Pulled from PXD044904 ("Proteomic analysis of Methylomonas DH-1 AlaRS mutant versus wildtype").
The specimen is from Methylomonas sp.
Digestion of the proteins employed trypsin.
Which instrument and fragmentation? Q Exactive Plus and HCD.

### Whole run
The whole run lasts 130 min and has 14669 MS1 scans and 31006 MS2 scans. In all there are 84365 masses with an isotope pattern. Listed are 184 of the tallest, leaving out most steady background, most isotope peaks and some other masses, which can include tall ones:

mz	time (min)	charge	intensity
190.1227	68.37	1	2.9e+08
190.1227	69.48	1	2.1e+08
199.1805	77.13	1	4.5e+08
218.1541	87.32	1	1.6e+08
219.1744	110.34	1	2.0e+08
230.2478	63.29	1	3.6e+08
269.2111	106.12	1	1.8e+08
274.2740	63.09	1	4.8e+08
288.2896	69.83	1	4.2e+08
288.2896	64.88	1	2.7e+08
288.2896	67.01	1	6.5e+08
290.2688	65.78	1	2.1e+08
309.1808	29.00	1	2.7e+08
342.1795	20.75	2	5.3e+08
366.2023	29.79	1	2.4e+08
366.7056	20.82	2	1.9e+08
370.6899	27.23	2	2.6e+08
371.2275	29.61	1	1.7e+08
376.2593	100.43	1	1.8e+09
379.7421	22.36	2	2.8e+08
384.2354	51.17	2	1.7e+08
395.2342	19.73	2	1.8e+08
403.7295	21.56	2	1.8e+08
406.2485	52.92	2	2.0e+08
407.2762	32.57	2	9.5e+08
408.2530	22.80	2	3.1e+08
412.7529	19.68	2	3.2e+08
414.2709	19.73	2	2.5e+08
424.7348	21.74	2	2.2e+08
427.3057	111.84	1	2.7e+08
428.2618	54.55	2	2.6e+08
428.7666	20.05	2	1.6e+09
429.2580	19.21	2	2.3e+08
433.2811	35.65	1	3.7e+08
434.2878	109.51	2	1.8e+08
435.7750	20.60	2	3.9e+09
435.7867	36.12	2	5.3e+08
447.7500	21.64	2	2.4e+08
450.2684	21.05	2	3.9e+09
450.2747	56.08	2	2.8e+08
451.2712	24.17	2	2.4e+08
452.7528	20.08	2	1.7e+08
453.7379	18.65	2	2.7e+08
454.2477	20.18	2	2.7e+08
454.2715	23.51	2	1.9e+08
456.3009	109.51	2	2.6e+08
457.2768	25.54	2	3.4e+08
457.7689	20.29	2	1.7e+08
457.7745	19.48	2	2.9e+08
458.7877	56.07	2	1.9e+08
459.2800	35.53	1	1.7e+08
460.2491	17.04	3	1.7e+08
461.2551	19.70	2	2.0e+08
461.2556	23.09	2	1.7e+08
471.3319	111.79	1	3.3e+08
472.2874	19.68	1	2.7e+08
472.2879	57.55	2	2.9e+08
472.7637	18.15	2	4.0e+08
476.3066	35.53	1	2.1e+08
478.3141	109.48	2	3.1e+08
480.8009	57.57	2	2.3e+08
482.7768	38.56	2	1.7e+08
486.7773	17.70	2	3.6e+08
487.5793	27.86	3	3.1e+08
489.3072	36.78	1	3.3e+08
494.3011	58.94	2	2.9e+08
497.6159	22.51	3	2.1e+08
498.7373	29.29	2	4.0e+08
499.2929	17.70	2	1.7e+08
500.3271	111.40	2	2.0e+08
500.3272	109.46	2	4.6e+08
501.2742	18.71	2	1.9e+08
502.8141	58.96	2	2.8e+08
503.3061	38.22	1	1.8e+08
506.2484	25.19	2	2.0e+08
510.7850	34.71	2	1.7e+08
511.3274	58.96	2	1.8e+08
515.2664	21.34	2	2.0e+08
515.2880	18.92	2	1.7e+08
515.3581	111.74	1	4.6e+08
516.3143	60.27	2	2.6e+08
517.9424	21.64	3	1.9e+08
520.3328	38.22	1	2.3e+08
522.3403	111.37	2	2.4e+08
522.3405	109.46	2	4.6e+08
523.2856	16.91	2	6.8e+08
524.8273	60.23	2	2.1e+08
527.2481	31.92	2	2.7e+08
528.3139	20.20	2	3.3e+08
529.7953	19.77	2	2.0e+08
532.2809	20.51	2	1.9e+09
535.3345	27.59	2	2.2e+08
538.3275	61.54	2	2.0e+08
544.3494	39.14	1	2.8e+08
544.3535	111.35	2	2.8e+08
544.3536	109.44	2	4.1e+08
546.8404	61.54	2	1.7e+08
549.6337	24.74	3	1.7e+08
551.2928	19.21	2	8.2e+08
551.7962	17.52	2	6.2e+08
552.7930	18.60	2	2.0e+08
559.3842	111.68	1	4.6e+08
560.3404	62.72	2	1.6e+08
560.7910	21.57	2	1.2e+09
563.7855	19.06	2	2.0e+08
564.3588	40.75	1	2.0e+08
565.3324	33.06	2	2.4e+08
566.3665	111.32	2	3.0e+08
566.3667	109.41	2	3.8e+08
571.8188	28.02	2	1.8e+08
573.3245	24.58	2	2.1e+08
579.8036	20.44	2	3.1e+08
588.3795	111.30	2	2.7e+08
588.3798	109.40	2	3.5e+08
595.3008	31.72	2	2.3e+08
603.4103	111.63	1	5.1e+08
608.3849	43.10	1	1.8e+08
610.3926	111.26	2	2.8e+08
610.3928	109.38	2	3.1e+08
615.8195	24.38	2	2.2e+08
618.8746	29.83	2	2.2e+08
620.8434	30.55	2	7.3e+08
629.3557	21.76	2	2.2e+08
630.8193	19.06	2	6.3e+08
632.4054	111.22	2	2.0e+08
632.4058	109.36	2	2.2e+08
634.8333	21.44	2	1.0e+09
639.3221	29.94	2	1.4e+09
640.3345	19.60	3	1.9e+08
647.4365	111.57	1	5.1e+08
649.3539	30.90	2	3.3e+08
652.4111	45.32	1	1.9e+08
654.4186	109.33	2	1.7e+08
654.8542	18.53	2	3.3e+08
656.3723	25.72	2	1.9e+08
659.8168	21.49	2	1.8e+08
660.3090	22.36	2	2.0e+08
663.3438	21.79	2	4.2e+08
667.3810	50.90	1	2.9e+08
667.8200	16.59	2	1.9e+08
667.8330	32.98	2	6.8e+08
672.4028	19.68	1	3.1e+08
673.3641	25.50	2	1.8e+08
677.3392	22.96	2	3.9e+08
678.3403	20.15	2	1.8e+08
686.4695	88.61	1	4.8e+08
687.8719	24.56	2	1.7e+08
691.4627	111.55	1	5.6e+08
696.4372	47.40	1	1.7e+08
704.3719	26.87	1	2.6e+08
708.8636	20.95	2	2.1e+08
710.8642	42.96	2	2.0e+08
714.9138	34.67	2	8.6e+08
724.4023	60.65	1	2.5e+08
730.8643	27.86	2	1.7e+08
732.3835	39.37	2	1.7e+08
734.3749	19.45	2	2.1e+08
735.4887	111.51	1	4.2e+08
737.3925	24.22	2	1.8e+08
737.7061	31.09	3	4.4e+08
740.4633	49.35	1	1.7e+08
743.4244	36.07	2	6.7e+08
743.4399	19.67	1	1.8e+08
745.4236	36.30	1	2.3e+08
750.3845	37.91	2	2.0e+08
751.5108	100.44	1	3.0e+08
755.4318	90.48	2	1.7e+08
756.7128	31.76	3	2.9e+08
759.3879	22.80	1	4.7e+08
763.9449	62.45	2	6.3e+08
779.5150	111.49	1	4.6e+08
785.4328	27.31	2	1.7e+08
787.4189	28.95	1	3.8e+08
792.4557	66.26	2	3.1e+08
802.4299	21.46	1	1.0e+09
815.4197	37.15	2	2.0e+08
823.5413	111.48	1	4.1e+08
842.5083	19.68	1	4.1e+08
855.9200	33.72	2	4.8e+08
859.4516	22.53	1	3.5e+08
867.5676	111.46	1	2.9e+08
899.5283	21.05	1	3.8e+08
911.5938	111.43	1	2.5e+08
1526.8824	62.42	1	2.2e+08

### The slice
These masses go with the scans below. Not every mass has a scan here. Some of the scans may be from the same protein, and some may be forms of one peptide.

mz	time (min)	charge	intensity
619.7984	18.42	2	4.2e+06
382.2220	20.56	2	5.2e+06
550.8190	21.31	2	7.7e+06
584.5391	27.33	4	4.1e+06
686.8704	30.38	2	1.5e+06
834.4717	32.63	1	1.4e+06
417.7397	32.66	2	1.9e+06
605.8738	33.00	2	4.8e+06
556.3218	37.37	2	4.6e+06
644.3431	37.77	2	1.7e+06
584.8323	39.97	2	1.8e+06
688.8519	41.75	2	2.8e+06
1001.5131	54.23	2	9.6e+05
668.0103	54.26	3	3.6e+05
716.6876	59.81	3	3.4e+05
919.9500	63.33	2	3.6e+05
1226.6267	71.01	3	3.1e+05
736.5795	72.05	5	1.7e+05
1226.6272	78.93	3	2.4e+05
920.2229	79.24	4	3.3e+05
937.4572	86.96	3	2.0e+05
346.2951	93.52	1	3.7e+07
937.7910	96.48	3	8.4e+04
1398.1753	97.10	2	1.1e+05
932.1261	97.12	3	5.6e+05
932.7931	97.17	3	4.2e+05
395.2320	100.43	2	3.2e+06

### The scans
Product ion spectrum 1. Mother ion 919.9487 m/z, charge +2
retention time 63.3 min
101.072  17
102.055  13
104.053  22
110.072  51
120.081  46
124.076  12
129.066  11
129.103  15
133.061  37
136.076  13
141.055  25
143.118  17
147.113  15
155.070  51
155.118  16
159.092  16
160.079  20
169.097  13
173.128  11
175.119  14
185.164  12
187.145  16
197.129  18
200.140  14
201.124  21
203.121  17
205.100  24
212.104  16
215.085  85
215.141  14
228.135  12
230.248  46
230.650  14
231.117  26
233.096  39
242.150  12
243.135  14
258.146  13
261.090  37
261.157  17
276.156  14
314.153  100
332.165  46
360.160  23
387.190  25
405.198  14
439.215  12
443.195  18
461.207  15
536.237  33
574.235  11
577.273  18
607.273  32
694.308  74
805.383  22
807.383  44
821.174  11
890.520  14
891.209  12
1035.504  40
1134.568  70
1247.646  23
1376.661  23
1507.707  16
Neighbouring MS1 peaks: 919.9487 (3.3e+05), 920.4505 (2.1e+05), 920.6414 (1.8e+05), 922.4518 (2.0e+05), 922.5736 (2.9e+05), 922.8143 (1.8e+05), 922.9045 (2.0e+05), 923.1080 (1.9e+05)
Rank 1: MTVMEIVDLISAMEEK - 98%
Annotated peaks: 102.055 (E immonium), 104.053 (M immonium), 129.103 (y1-H2O+), 147.113 (y1+), 173.128 (int. TV-CO), 201.124 (int. TV), 203.121 (int. VM-CO), 205.100 (a2+), 215.085 (b2-H2O+), 215.141 (int. EI-CO), 231.117 (int. VM), 233.096 (b2+), 243.135 (int. EI), 258.146 (y2-H2O+), 261.090 (int. ME), 276.156 (y2+), 314.153 (b3-H2O+), 332.165 (b3+), 360.160 (int. VME), 387.190 (y3-H2O+), 405.198 (y3+), 461.207 (int. TVME), 536.237 (y4+), 574.235 (b5-H2O+), 607.273 (y5+), 694.308 (y6+), 807.383 (y7+), 1035.504 (y9+), 1134.568 (y10+), 1247.646 (y11+)

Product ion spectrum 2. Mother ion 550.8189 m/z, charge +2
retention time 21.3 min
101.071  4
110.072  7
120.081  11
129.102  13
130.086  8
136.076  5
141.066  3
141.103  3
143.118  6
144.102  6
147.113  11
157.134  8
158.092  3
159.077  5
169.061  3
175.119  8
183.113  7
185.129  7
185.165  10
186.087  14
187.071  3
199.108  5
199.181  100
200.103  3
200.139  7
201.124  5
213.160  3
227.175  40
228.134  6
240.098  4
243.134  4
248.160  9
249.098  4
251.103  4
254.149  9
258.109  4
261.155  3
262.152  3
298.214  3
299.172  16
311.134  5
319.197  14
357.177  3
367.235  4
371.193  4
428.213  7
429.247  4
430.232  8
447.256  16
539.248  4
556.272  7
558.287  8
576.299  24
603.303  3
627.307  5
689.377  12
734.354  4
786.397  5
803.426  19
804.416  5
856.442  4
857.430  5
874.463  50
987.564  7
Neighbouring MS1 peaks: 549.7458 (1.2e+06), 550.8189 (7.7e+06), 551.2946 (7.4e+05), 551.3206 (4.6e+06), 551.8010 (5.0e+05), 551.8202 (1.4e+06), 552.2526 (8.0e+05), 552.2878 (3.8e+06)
Rank 1: LLANIEQATK - 99%
Annotated peaks: 101.071 (Q immonium), 129.102 (y1-H2O+), 130.086 (y1-NH3+), 147.113 (y1+), 157.134 (int. LA-CO), 158.092 (int. AN-CO), 185.129 (int. LA), 186.087 (int. AN), 199.181 (a2+), 200.103 (int. QA), 200.139 (int. NI-CO), 227.175 (b2+), 228.134 (int. NI), 240.098 (int. EQ-H2O), 243.134 (int. IE), 248.160 (y2+), 258.109 (int. EQ), 298.214 (b3+), 299.172 (int. LAN), 319.197 (y3+), 357.177 (int. NIE), 371.193 (int. IEQ), 428.213 (int. ANIE), 429.247 (y4-H2O+), 430.232 (y4-NH3+), 447.256 (y4+), 558.287 (y5-H2O+), 576.299 (y5+), 689.377 (y6+), 786.397 (y7-NH3+), 803.426 (y7+), 857.430 (y8-NH3+), 874.463 (y8+)

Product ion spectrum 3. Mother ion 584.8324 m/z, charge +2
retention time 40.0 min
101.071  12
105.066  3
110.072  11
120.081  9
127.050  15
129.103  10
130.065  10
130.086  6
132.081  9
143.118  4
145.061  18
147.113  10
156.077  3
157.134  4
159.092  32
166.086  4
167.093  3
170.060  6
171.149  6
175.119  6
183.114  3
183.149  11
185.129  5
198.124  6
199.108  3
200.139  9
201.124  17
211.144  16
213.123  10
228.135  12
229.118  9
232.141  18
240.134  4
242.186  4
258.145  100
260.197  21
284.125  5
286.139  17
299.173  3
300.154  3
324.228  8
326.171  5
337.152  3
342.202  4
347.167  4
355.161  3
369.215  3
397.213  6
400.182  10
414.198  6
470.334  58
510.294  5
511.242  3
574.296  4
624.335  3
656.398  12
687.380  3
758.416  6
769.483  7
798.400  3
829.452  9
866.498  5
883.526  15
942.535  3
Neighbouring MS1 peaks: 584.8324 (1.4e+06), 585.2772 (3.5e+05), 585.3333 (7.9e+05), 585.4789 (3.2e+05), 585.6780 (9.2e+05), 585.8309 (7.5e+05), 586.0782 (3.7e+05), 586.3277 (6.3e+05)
Rank 1: (cam)-DLNLADPILK - 65%; else D(cam)LNLADPILK - 5%
The doubt is over which residue is modified.
Annotated peaks under the best match: 129.103 (y1-H2O+), 130.086 (y1-NH3+), 145.061 (a1+), 147.113 (y1+), 157.134 (int. LA-CO), 183.149 (int. PI-CO), 185.129 (int. LA), 200.139 (int. LN-CO), 211.144 (int. PI), 228.135 (int. LN), 242.186 (y2-H2O+), 258.145 (a2+), 260.197 (y2+), 284.125 (int. ADP), 286.139 (b2+), 299.173 (int. NLA), 300.154 (int. LAD), 324.228 (int. PIL), 326.171 (int. DPI), 400.182 (b3+), 414.198 (int. NLAD), 470.334 (y4+), 656.398 (y6+), 769.483 (y7+), 866.498 (y8-NH3+), 883.526 (y8+)

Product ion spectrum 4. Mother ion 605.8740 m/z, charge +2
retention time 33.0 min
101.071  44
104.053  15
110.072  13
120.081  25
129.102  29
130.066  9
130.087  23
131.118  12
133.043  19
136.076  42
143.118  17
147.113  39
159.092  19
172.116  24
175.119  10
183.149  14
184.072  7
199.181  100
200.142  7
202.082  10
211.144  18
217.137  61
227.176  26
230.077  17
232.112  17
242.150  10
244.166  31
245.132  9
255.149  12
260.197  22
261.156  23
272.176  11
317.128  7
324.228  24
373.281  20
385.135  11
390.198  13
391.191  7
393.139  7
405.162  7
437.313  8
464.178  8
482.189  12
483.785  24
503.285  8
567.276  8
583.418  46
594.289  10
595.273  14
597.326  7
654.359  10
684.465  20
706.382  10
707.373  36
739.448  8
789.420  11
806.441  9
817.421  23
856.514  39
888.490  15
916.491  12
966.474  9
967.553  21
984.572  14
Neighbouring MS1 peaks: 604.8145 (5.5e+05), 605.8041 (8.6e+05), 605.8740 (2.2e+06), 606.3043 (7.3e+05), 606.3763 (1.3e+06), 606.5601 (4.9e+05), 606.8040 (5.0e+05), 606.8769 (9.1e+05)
Rank 1: LLQGDTPLLLK - 99%
Annotated peaks: 101.071 (Q immonium), 129.102 (y1-H2O+), 130.087 (y1-NH3+), 147.113 (y1+), 199.181 (a2+), 227.176 (b2+), 260.197 (y2+), 324.228 (int. PLL), 373.281 (y3+), 437.313 (int. PLLL), 483.785 (y9-H2O++), 583.418 (y5+), 684.465 (y6+), 707.373 (b7-H2O+), 856.514 (y8+), 967.553 (y9-NH3+), 984.572 (y9+)

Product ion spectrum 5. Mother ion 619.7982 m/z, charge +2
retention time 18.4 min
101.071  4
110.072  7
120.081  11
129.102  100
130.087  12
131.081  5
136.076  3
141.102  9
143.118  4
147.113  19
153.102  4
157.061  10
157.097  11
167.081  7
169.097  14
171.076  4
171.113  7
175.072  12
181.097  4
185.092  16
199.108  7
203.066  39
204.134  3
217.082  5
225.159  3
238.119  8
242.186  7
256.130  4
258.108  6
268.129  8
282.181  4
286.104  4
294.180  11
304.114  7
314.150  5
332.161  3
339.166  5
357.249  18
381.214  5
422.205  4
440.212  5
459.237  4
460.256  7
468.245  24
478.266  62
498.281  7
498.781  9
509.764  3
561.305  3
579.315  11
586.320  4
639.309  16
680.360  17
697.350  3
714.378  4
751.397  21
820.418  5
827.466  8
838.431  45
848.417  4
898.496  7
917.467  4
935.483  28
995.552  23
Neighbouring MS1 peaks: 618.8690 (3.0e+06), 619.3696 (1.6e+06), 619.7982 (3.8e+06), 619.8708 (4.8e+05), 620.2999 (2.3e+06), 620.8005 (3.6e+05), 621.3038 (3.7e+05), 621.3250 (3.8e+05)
Rank 1: SDTPSATTPSFK - 99%
Annotated peaks: 120.081 (F immonium), 129.102 (y1-H2O+), 130.087 (y1-NH3+), 147.113 (y1+), 157.097 (int. PS-CO), 167.081 (int. PS-H2O), 171.113 (int. TP-CO), 175.072 (a2+), 181.097 (int. TP-H2O), 185.092 (int. PS), 199.108 (int. TP), 203.066 (b2+), 217.082 (int. DT), 238.119 (int. PSA-H2O), 256.130 (int. PSA), 286.104 (b3-H2O+), 294.180 (y2+), 304.114 (b3+), 314.150 (int. PSF-H2O), 332.161 (int. PSF), 381.214 (y3+), 459.237 (y9-H2O++), 460.256 (y4-H2O+), 468.245 (y9++), 478.266 (y4+), 509.764 (y10-H2O++), 561.305 (y5-H2O+), 579.315 (y5+), 680.360 (y6+), 751.397 (y7+), 820.418 (y8-H2O+), 838.431 (y8+), 917.467 (y9-H2O+), 935.483 (y9+)
Likely co-fragmented peptide: LKPALQNDPLK (2+, m/z 618.87): 242.186 (b2+), 357.249 (y3+), 586.320 (y5+), 714.378 (y6+), 827.466 (y7+), 898.496 (y8+), 995.552 (y9+)

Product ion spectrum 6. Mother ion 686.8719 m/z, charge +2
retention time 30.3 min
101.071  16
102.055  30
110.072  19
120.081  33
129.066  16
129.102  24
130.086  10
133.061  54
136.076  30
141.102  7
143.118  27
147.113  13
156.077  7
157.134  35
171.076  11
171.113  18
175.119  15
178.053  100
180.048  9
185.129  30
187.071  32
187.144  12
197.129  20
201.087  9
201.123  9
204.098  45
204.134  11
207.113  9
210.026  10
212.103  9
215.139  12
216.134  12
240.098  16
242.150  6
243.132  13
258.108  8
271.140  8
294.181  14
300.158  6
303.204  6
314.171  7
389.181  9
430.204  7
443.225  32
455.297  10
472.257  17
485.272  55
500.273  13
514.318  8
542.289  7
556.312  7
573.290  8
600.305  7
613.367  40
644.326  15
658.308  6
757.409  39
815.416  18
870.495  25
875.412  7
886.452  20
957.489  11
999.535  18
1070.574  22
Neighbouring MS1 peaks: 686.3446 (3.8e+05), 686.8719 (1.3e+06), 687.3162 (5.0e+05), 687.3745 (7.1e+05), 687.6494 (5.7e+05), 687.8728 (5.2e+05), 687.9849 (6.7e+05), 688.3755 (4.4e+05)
Rank 1: AISKEDILEAVAN - 99%
Annotated peaks: 102.055 (E immonium), 133.061 (y1+), 157.134 (a2+), 185.129 (b2+), 187.071 (y2-NH3+), 204.098 (y2+), 242.150 (int. AVA), 300.158 (int. EAV), 314.171 (int. LEA), 500.273 (b9++), 542.289 (y10-H2O++), 644.326 (b6+), 757.409 (b7+), 870.495 (b8+), 999.535 (b9+), 1070.574 (b10+)

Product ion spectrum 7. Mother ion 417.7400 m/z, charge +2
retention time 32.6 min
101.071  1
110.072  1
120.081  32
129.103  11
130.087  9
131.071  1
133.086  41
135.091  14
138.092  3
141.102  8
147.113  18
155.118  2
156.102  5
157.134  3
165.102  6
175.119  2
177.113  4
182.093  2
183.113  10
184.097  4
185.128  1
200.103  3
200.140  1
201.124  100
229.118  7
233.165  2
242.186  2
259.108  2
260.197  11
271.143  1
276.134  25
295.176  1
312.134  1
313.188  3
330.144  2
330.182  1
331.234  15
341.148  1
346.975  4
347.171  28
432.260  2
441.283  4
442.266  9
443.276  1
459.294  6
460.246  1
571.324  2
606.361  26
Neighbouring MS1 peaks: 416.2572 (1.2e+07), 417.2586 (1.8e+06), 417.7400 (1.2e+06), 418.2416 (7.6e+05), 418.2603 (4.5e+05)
Rank 1: DLFQALK - 99%
Annotated peaks: 101.071 (Q immonium), 120.081 (F immonium), 129.103 (y1-H2O+), 130.087 (y1-NH3+), 147.113 (y1+), 157.134 (int. AL-CO), 185.128 (int. AL), 200.103 (int. QA), 201.124 (a2+), 229.118 (b2+), 242.186 (y2-H2O+), 260.197 (y2+), 276.134 (int. FQ), 313.188 (int. QAL), 331.234 (y3+), 347.171 (int. FQA), 441.283 (y4-H2O+), 442.266 (y4-NH3+), 459.294 (y4+), 606.361 (y5+)

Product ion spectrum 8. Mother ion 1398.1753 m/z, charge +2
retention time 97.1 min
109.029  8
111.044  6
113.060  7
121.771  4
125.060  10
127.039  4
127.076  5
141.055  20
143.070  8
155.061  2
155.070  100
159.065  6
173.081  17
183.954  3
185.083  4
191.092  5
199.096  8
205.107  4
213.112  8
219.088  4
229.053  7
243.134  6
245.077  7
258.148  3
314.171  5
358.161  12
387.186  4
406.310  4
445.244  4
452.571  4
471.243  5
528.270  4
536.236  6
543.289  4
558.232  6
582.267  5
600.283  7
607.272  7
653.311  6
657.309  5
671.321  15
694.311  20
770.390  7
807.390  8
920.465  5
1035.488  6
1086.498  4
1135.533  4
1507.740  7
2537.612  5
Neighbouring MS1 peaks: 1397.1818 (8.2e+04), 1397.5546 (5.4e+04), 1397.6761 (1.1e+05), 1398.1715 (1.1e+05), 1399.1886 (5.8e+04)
Rank 1: EDILEAVAN(deam)MTVMEIVDLISAMEEK as its M+1 isotope - 80%; else EDILEAVANMTVMEIVDLISAMEEK as its M+2 isotope - 5%
The 1 Da shift has two readings: isotope or deamidation.
Annotated peaks under the best match: 245.077 (b2+), 258.148 (y2-H2O+), 314.171 (int. LEA), 358.161 (b3+), 387.186 (y3-H2O+), 471.243 (b4+), 536.236 (y4+), 582.267 (b5-H2O+), 600.283 (b5+), 607.272 (y5+), 653.311 (b6-H2O+), 671.321 (b6+), 694.311 (y6+), 770.390 (b7+), 807.390 (y7+), 920.465 (y8+), 1035.488 (y9+), 1507.740 (y13+)

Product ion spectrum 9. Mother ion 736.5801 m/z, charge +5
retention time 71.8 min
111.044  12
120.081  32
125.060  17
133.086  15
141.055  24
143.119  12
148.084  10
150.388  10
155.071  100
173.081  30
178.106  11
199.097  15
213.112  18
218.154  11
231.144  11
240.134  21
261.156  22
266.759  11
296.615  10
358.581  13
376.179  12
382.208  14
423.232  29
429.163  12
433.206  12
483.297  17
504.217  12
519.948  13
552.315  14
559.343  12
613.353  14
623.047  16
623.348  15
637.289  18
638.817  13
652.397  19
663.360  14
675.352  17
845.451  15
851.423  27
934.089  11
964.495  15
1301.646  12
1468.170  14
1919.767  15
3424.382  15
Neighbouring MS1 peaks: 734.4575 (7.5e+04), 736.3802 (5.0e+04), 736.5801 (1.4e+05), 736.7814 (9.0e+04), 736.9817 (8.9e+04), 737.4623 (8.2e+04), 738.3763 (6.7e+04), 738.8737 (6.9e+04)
Rank 1: FGVSAAAAVAVAAPAAAAAVVEEQTEFDVILTGFGDNK as its M+1 isotope - 60%
Annotated peaks: 120.081 (F immonium), 240.134 (int. AAP), 261.156 (y2+), 376.179 (y3+), 382.208 (int. PAAAA), 433.206 (y4+), 637.289 (y6+), 675.352 (b8+), 845.451 (b10+), 851.423 (y8+), 964.495 (y9+)

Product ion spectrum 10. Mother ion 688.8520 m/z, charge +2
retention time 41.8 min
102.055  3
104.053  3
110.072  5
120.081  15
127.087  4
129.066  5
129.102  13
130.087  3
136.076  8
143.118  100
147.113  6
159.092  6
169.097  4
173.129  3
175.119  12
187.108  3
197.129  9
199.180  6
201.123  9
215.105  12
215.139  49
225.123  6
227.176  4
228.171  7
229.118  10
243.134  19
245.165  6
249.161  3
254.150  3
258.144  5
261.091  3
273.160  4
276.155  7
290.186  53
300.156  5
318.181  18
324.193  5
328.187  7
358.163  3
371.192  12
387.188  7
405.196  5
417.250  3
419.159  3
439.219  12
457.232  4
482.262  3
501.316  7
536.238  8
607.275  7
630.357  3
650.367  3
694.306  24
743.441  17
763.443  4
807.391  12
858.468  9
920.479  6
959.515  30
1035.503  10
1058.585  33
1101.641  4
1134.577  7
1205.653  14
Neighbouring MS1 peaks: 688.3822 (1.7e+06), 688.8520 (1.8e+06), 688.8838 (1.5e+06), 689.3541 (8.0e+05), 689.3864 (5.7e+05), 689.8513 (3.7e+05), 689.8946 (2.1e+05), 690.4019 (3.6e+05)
Against scan 1, this peptide measures about 462.19 Da lighter. Shared peaks include that scan's y2+, y3+, y4+, y5+, y6+, y7+, y9+ and y10+.
Rank 1: EIVDLISAMEEK - 99%
Annotated peaks: 102.055 (a1+), 104.053 (M immonium), 129.102 (y1-H2O+), 130.087 (y1-NH3+), 147.113 (y1+), 215.139 (a2+), 225.123 (b2-H2O+), 243.134 (b2+), 258.144 (y2-H2O+), 276.155 (y2+), 324.193 (b3-H2O+), 328.187 (int. IVD), 387.188 (y3-H2O+), 405.196 (y3+), 419.159 (int. SAME), 439.219 (b4-H2O+), 457.232 (b4+), 536.238 (y4+), 607.275 (y5+), 694.306 (y6+), 807.391 (y7+), 920.479 (y8+), 1035.503 (y9+), 1134.577 (y10+)

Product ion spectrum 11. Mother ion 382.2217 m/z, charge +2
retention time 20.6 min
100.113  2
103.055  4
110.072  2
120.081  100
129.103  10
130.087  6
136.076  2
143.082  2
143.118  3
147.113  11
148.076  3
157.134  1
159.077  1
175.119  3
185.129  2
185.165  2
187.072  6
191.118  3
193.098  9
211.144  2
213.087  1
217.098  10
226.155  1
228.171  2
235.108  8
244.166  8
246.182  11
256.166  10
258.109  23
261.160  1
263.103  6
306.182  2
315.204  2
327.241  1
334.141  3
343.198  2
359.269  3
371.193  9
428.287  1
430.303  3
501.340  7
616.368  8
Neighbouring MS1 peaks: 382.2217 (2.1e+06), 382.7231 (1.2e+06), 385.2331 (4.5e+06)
Rank 1: FDAALVK - 99%
Annotated peaks: 120.081 (F immonium), 129.103 (y1-H2O+), 130.087 (y1-NH3+), 143.082 (int. AA), 147.113 (y1+), 157.134 (int. AL-CO), 159.077 (int. DA-CO), 185.129 (int. AL), 187.072 (int. DA), 228.171 (y2-H2O+), 235.108 (a2+), 246.182 (y2+), 256.166 (int. AAL), 258.109 (int. DAA), 263.103 (b2+), 334.141 (b3+), 359.269 (y3+), 371.193 (int. DAAL), 430.303 (y4+), 501.340 (y5+), 616.368 (y6+)

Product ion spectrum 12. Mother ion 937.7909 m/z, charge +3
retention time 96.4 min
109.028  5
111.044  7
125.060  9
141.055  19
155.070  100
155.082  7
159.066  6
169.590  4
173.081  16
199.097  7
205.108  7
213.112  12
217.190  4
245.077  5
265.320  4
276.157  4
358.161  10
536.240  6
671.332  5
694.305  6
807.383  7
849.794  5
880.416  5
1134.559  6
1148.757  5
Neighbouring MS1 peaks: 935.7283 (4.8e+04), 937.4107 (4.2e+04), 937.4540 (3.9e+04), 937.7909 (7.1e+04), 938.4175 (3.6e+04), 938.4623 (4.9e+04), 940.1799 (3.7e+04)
Rank 1: EDILEAVANMTVM(ox)EIVDLISAMEEK as its M+2 isotope - 50%; else EDILEAVANM(ox)TVMEIVDLISAMEEK as its M+2 isotope - 40%
The doubt is over which residue is modified.
Annotated peaks under the best match: 245.077 (b2+), 276.157 (y2+), 358.161 (b3+), 536.240 (y4+), 671.332 (b6+), 694.305 (y6+), 807.383 (y7+), 1134.559 (y10+)

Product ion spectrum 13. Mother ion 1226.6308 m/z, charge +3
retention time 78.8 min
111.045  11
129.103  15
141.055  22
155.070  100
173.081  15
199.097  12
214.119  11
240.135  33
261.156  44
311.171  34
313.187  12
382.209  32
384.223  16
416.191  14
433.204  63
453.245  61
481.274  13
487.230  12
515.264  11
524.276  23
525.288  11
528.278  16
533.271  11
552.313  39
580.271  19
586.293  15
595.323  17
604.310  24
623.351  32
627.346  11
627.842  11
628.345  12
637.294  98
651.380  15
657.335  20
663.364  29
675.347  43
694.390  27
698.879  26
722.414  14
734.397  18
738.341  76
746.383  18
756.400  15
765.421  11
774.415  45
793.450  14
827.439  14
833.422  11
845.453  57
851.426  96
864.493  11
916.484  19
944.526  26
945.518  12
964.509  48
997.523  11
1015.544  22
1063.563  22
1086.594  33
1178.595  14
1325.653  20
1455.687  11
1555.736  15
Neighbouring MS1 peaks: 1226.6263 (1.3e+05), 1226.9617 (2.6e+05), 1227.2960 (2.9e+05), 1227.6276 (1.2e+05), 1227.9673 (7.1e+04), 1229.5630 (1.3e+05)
Rank 1: FGVSAAAAVAVAAPAAAAAVVEEQTEFDVILTGFGDNK - 99%
Annotated peaks: 129.103 (y1-H2O+), 214.119 (int. AAA), 240.135 (int. AAP), 261.156 (y2+), 311.171 (int. AAPA), 313.187 (int. AAAV), 382.209 (int. PAAAA), 433.204 (y4+), 453.245 (int. PAAAAA), 515.264 (b6-H2O+), 533.271 (b6+), 580.271 (y5+), 586.293 (b7-H2O+), 604.310 (b7+), 637.294 (y6+), 657.335 (b8-H2O+), 675.347 (b8+), 738.341 (y7+), 756.400 (b9-H2O+), 774.415 (b9+), 827.439 (b10-H2O+), 833.422 (y8-H2O+), 845.453 (b10+), 851.426 (y8+), 944.526 (b11+), 964.509 (y9+), 1086.594 (b13+), 1178.595 (y11+)

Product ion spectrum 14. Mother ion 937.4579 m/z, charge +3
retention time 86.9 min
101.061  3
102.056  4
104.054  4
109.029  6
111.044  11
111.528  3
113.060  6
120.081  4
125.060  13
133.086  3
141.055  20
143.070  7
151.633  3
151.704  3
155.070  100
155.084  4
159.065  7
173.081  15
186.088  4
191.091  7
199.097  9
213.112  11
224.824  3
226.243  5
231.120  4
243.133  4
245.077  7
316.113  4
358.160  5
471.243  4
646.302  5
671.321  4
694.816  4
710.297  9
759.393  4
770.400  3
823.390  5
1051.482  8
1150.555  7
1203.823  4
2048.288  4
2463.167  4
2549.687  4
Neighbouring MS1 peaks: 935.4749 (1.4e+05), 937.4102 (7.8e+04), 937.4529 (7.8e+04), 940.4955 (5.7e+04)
Rank 1: EDILEAVANMTVMEIVDLISAM(ox)EEK as its M+1 isotope - 90%
Annotated peaks: 102.056 (a1+), 104.054 (M immonium), 245.077 (b2+), 358.160 (b3+), 471.243 (b4+), 646.302 (y6-CH4SO+), 671.321 (b6+), 710.297 (y6+), 770.400 (b7+), 823.390 (y7+), 1051.482 (y9+), 1150.555 (y10+)

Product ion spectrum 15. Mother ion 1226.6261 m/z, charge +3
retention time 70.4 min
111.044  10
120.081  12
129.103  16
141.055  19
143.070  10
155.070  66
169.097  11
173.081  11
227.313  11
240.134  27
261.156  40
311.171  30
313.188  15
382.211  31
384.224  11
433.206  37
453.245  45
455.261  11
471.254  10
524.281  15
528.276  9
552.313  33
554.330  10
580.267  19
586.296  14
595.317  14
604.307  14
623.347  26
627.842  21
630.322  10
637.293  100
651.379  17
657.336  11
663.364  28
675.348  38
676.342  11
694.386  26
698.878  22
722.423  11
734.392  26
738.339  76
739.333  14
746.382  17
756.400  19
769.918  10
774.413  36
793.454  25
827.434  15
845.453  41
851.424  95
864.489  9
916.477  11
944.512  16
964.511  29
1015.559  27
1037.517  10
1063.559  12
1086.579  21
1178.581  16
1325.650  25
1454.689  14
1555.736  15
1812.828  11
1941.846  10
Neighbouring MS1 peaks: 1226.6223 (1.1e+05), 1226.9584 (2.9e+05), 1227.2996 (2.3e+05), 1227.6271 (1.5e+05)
Same precursor as scan 13, but 8 min earlier. Shared peaks include scan 13's b13+, y2+, y4+, y5+, y6+, y7+, y8+ and y9+.
Rank 1: FGVSAAAAVAVAAPAAAAAVVEEQTEFDVILTGFGDNK - 90%
Annotated peaks: 120.081 (F immonium), 129.103 (y1-H2O+), 169.097 (int. AP), 240.134 (int. AAP), 261.156 (y2+), 311.171 (int. AAPA), 313.188 (int. AAAV), 433.206 (y4+), 453.245 (int. PAAAAA), 580.267 (y5+), 586.296 (b7-H2O+), 604.307 (b7+), 637.293 (y6+), 657.336 (b8-H2O+), 675.348 (b8+), 738.339 (y7+), 756.400 (b9-H2O+), 774.413 (b9+), 827.434 (b10-H2O+), 845.453 (b10+), 851.424 (y8+), 944.512 (b11+), 964.511 (y9+), 1015.559 (b12+), 1063.559 (y10+), 1086.579 (b13+), 1325.650 (y12+), 1454.689 (y13+), 1555.736 (y14+)

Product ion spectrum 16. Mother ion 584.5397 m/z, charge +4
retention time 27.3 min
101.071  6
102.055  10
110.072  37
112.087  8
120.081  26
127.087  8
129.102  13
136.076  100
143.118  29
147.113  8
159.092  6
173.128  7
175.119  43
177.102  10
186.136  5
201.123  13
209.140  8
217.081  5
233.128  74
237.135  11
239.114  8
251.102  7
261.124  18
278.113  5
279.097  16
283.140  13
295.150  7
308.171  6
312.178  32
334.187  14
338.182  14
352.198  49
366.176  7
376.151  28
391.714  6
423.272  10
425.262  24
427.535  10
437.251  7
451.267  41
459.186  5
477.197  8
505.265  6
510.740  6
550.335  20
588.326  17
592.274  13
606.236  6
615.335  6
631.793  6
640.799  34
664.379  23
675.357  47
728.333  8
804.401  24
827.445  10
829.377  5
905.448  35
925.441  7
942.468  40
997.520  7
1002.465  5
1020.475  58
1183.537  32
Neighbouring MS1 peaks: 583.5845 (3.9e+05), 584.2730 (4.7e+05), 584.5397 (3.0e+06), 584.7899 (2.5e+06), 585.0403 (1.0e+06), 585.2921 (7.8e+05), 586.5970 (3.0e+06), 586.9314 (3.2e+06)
Rank 1: ITHVVNYDIPYDTESYIHR - 99%
Annotated peaks: 102.055 (E immonium), 110.072 (H immonium), 112.087 (R-NH3 immonium), 136.076 (Y immonium), 175.119 (y1+), 209.140 (int. HV-CO), 217.081 (int. DT), 233.128 (int. PY-CO), 237.135 (int. HV), 239.114 (int. TH), 251.102 (int. SY), 261.124 (int. PY), 278.113 (int. NY), 279.097 (int. YD), 295.150 (y2-NH3+), 312.178 (y2+), 334.187 (b3-H2O+), 338.182 (y5++), 352.198 (b3+), 376.151 (int. PYD), 423.272 (a4+), 425.262 (y3+), 427.535 (y10+++), 437.251 (int. THVV), 451.267 (b4+), 477.197 (int. PYDT), 510.740 (y8++), 550.335 (b5+), 588.326 (y4+), 592.274 (y9++), 606.236 (int. PYDTE), 631.793 (y10-H2O++), 640.799 (y10++), 664.379 (b6+), 675.357 (y5+), 804.401 (y6+), 827.445 (b7+), 905.448 (y7+), 925.441 (b8-NH3+), 942.468 (b8+), 1002.465 (y8-H2O+), 1020.475 (y8+), 1183.537 (y9+)

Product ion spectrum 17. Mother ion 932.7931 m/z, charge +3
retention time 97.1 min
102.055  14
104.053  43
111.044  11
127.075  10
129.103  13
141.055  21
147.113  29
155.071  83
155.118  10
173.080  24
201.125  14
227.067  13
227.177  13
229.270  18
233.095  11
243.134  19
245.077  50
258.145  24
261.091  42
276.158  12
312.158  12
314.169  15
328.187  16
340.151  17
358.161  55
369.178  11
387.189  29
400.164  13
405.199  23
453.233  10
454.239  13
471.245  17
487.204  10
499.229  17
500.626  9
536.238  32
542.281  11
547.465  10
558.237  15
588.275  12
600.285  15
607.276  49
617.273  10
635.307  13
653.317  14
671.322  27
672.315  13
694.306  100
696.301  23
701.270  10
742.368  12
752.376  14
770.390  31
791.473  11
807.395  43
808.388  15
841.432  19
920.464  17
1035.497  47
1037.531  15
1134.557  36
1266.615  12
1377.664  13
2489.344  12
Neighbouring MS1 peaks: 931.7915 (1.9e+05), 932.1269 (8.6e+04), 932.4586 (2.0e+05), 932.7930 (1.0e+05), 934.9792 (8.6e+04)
Rank 1: EDILEAVANMTVMEIVDLISAMEEK as its M+3 isotope - 95%
Annotated peaks: 102.055 (a1+), 104.053 (M immonium), 129.103 (y1-H2O+), 147.113 (y1+), 201.125 (int. TV), 227.067 (b2-H2O+), 227.177 (int. IL), 233.095 (int. MT), 243.134 (int. LE), 245.077 (b2+), 258.145 (y2-H2O+), 261.091 (int. ME), 276.158 (y2+), 314.169 (int. LEA), 328.187 (int. IVD), 340.151 (b3-H2O+), 358.161 (b3+), 387.189 (y3-H2O+), 405.199 (y3+), 453.233 (b4-H2O+), 471.245 (b4+), 536.238 (y4+), 600.285 (b5+), 607.276 (y5+), 653.317 (b6-H2O+), 671.322 (b6+), 694.306 (y6+), 752.376 (b7-H2O+), 770.390 (b7+), 807.395 (y7+), 841.432 (b8+), 920.464 (y8+), 1035.497 (y9+), 1134.557 (y10+), 1266.615 (y23-NH3++)

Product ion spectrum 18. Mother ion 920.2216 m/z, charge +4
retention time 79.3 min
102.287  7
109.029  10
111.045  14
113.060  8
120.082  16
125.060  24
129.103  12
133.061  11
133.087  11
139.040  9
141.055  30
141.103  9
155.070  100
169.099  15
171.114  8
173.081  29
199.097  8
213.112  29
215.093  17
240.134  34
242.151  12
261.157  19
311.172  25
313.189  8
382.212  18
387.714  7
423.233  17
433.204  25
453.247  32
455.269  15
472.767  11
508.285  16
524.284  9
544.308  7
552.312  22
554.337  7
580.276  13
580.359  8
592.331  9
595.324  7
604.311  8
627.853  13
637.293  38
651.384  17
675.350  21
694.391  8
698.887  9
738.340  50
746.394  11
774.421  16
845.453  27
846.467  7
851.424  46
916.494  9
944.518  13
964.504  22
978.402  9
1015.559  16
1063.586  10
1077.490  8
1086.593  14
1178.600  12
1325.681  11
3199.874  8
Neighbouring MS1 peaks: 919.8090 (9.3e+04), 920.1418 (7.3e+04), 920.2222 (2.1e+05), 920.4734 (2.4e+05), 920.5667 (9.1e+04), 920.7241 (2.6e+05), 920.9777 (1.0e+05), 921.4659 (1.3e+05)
Same neutral mass as scan 15, at another charge, but 9 min later. Recurring here: scan 15's b13+, y2+, y4+, y5+, y6+, y7+, y8+ and y9+.
Rank 1: FGVSAAAAVAVAAPAAAAAVVEEQTEFDVILTGFGDNK - 90%
Annotated peaks: 120.082 (F immonium), 129.103 (y1-H2O+), 240.134 (int. AAP), 242.151 (int. AAV), 261.157 (y2+), 311.172 (int. AAPA), 313.189 (int. AAAV), 382.212 (int. PAAAA), 433.204 (y4+), 453.247 (int. PAAAAA), 580.276 (y5+), 604.311 (b7+), 637.293 (y6+), 675.350 (b8+), 738.340 (y7+), 774.421 (b9+), 845.453 (b10+), 851.424 (y8+), 944.518 (b11+), 964.504 (y9+), 1015.559 (b12+), 1063.586 (y10+), 1086.593 (b13+), 1178.600 (y11+), 1325.681 (y12+)

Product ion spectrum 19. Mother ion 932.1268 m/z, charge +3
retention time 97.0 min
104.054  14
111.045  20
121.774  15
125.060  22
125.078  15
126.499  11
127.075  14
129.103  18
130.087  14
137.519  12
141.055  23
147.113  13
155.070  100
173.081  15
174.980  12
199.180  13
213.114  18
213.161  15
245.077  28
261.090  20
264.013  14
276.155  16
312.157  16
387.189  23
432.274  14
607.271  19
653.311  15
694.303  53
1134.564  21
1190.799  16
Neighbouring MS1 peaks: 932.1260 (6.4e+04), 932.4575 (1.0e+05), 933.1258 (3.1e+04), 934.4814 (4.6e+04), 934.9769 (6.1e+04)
Rank 1: EDILEAVANMTVMEIVDLISAMEEK as its M+1 isotope - 90%
Annotated peaks: 104.054 (M immonium), 129.103 (y1-H2O+), 130.087 (y1-NH3+), 147.113 (y1+), 245.077 (b2+), 276.155 (y2+), 387.189 (y3-H2O+), 607.271 (y5+), 653.311 (b6-H2O+), 694.303 (y6+), 1134.564 (y10+)

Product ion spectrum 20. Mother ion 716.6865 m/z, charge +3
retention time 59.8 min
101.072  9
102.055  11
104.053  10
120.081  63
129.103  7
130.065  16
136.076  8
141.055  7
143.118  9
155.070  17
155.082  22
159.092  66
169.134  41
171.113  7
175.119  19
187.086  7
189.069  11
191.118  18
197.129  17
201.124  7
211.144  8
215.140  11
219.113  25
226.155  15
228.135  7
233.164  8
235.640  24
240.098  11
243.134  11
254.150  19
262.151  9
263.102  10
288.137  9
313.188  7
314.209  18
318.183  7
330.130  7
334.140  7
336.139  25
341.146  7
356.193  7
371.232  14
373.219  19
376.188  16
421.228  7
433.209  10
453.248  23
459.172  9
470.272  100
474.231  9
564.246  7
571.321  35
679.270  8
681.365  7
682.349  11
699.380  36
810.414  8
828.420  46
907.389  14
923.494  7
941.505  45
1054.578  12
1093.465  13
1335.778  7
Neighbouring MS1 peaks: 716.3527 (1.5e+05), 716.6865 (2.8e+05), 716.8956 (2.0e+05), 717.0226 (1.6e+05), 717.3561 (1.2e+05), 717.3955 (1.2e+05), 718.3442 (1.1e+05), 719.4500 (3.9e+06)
Rank 1: MGFIDDVEWILEQTPPTR as its M+1 isotope - 99%
Annotated peaks: 101.072 (Q immonium), 102.055 (E immonium), 104.053 (M immonium), 120.081 (F immonium), 159.092 (W immonium), 175.119 (y1+), 189.069 (b2+), 215.140 (int. LE-CO), 235.640 (y4++), 243.134 (int. LE), 318.183 (int. GFI), 330.130 (int. DDV), 336.139 (b3+), 356.193 (y3-NH3+), 373.219 (y3+), 376.188 (int. FID), 433.209 (int. GFID), 453.248 (y4-NH3+), 459.172 (int. DDVE), 470.272 (y4+), 564.246 (b5+), 571.321 (y5+), 679.270 (b6+), 681.365 (y6-H2O+), 682.349 (y6-NH3+), 699.380 (y6+), 810.414 (y7-H2O+), 828.420 (y7+), 907.389 (b8+), 923.494 (y8-H2O+), 941.505 (y8+), 1054.578 (y9+), 1093.465 (b9+)

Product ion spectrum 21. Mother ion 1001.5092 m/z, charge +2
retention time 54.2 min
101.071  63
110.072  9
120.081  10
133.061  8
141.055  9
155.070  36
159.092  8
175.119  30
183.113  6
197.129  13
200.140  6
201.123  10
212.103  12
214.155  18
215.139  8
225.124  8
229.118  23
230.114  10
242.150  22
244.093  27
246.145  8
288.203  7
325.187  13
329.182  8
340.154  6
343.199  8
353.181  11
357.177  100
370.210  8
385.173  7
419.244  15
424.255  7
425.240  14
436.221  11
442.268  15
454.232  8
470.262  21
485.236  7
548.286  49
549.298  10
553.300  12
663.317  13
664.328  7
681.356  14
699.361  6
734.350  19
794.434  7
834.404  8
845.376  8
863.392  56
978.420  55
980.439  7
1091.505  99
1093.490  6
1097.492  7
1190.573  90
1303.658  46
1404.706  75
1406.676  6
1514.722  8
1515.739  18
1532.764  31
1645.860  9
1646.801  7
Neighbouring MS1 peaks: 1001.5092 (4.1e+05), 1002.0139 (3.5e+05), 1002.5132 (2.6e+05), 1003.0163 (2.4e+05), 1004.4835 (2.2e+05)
Rank 1: LDQLQTLVLDEADEMLR - 99%
Annotated peaks: 101.071 (Q immonium), 175.119 (y1+), 197.129 (int. TL-H2O), 201.123 (a2+), 212.103 (int. QT-H2O), 214.155 (int. QL-CO), 215.139 (int. TL), 229.118 (b2+), 230.114 (int. QT), 242.150 (int. QL), 244.093 (int. DQ), 288.203 (y2+), 325.187 (int. LQT-H2O), 329.182 (a3+), 340.154 (b3-NH3+), 343.199 (int. LQT), 357.177 (b3+), 370.210 (int. QLQ), 419.244 (y3+), 442.268 (a4+), 470.262 (b4+), 485.236 (int. DQLQ), 548.286 (y4+), 663.317 (y5+), 681.356 (b6-H2O+), 699.361 (b6+), 734.350 (y6+), 794.434 (b7-H2O+), 845.376 (y7-H2O+), 863.392 (y7+), 978.420 (y8+), 1091.505 (y9+), 1190.573 (y10+), 1303.658 (y11+), 1404.706 (y12+), 1515.739 (y13-NH3+), 1532.764 (y13+), 1645.860 (y14+)

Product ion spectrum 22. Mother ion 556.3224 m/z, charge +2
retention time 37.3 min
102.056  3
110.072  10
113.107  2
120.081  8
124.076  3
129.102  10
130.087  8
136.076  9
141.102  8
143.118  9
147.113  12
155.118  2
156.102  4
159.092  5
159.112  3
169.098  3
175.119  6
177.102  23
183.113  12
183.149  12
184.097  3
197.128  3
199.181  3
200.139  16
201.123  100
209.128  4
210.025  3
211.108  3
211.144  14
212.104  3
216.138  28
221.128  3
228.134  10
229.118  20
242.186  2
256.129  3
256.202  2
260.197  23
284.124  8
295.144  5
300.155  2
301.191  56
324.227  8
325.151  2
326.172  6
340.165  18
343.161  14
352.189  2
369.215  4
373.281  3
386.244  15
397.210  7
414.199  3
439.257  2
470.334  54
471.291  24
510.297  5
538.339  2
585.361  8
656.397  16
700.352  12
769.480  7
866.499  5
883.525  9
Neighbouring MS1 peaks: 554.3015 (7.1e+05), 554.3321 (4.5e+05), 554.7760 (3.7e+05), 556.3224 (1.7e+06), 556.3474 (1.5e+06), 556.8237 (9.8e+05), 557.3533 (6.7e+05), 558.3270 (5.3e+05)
Rank 1: DLNLADPILK - 99%
Annotated peaks: 129.102 (y1-H2O+), 130.087 (y1-NH3+), 147.113 (y1+), 183.149 (int. PI-CO), 200.139 (int. LN-CO), 201.123 (a2+), 211.108 (b2-H2O+), 211.144 (int. PI), 228.134 (int. LN), 229.118 (b2+), 242.186 (y2-H2O+), 260.197 (y2+), 284.124 (int. ADP), 300.155 (int. LAD), 324.227 (int. PIL), 325.151 (b3-H2O+), 326.172 (int. DPI), 343.161 (b3+), 373.281 (y3+), 397.210 (int. LADP), 414.199 (int. NLAD), 439.257 (int. DPIL), 470.334 (y4+), 585.361 (y5+), 656.397 (y6+), 769.480 (y7+), 866.499 (y8-NH3+), 883.525 (y8+)

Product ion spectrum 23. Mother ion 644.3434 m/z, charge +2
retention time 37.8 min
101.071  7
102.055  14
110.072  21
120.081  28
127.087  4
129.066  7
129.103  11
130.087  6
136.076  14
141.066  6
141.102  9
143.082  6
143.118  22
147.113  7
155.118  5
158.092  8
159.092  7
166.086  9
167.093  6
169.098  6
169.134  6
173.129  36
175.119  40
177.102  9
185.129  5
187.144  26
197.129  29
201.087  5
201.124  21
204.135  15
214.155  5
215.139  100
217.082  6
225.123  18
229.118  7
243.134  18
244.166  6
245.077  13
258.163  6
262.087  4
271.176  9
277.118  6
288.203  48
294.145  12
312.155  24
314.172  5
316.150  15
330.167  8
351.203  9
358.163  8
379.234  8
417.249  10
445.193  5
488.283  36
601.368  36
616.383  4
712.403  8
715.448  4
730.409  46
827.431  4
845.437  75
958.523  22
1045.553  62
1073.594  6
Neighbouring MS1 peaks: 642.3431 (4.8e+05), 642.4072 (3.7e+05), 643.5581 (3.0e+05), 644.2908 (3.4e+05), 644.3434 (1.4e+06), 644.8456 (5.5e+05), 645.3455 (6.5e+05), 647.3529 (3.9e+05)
Rank 1: ELSLDEIAEIR - 99%
Annotated peaks: 102.055 (a1+), 158.092 (y1-NH3+), 173.129 (int. LS-CO), 175.119 (y1+), 185.129 (int. IA), 201.087 (int. AE), 201.124 (int. LS), 215.139 (a2+), 217.082 (int. DE-CO), 225.123 (b2-H2O+), 229.118 (int. LD), 243.134 (b2+), 245.077 (int. DE), 271.176 (y2-NH3+), 288.203 (y2+), 312.155 (b3-H2O+), 314.172 (int. EIA), 316.150 (int. SLD), 330.167 (b3+), 358.163 (int. LDE), 417.249 (y3+), 445.193 (int. SLDE), 488.283 (y4+), 601.368 (y5+), 712.403 (y6-H2O+), 730.409 (y6+), 827.431 (y7-H2O+), 845.437 (y7+), 958.523 (y8+), 1045.553 (y9+)

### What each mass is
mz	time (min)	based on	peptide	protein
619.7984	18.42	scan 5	SDTPSATTPSFK	deaD
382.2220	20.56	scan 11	FDAALVK	deaD
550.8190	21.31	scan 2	LLANIEQATK	deaD
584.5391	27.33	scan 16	ITHVVNYDIPYDTESYIHR	deaD
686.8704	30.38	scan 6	AISKEDILEAVAN	rplL
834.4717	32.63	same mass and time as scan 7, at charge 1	DLFQALK	deaD
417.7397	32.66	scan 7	DLFQALK	deaD
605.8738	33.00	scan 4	LLQGDTPLLLK	deaD
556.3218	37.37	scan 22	DLNLADPILK	deaD
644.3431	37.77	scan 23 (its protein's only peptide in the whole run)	ELSLDEIAEIR	Protease (A0ABY2CL25) (rests on one peptide)
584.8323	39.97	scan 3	(cam)-DLNLADPILK (uncertain)	deaD, if the peptide is right
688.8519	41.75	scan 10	EIVDLISAMEEK	rplL
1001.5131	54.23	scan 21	LDQLQTLVLDEADEMLR	deaD
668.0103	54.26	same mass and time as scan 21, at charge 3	LDQLQTLVLDEADEMLR	deaD
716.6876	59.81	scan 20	MGFIDDVEWILEQTPPTR as its M+1 isotope	deaD
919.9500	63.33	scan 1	MTVMEIVDLISAMEEK	rplL
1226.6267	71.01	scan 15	FGVSAAAAVAVAAPAAAAAVVEEQTEFDVILTGFGDNK	rplL
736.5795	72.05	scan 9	FGVSAAAAVAVAAPAAAAAVVEEQTEFDVILTGFGDNK as its M+1 isotope (uncertain)	rplL, if the peptide is right
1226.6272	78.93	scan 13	FGVSAAAAVAVAAPAAAAAVVEEQTEFDVILTGFGDNK	rplL
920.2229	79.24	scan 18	FGVSAAAAVAVAAPAAAAAVVEEQTEFDVILTGFGDNK	rplL
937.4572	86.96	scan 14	EDILEAVANMTVMEIVDLISAM(ox)EEK as its M+1 isotope	rplL
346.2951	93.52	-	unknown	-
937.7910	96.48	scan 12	EDILEAVANMTVM(ox)EIVDLISAMEEK as its M+2 isotope (site uncertain)	rplL
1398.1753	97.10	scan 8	EDILEAVAN(deam)MTVMEIVDLISAMEEK as its M+1 isotope (uncertain)	rplL
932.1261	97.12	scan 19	EDILEAVANMTVMEIVDLISAMEEK as its M+1 isotope	rplL
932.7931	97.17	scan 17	EDILEAVANMTVMEIVDLISAMEEK as its M+3 isotope	rplL
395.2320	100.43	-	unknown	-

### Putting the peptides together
- Scans 1, 6, 8, 10, 12, 13, 14, 15, 17, 18 and 19: 5 peptides of Large ribosomal subunit protein bL12 (rplL, A0A177PJI9, Methylomonas koyamae). These scans cover residues 2-68 of its 123 residues. Scan 9 may belong here too.
- Scans 2, 4, 5, 7, 11, 16, 20, 21 and 22: 9 peptides of ATP-dependent RNA helicase DeaD (deaD, A0A291IIU0, Methylomonas koyamae). These scans cover residues 2-23, 151-185, 318-336, 360-369, 432-442, 531-537 and 551-557 of its 576 residues. Scan 3 may belong here too.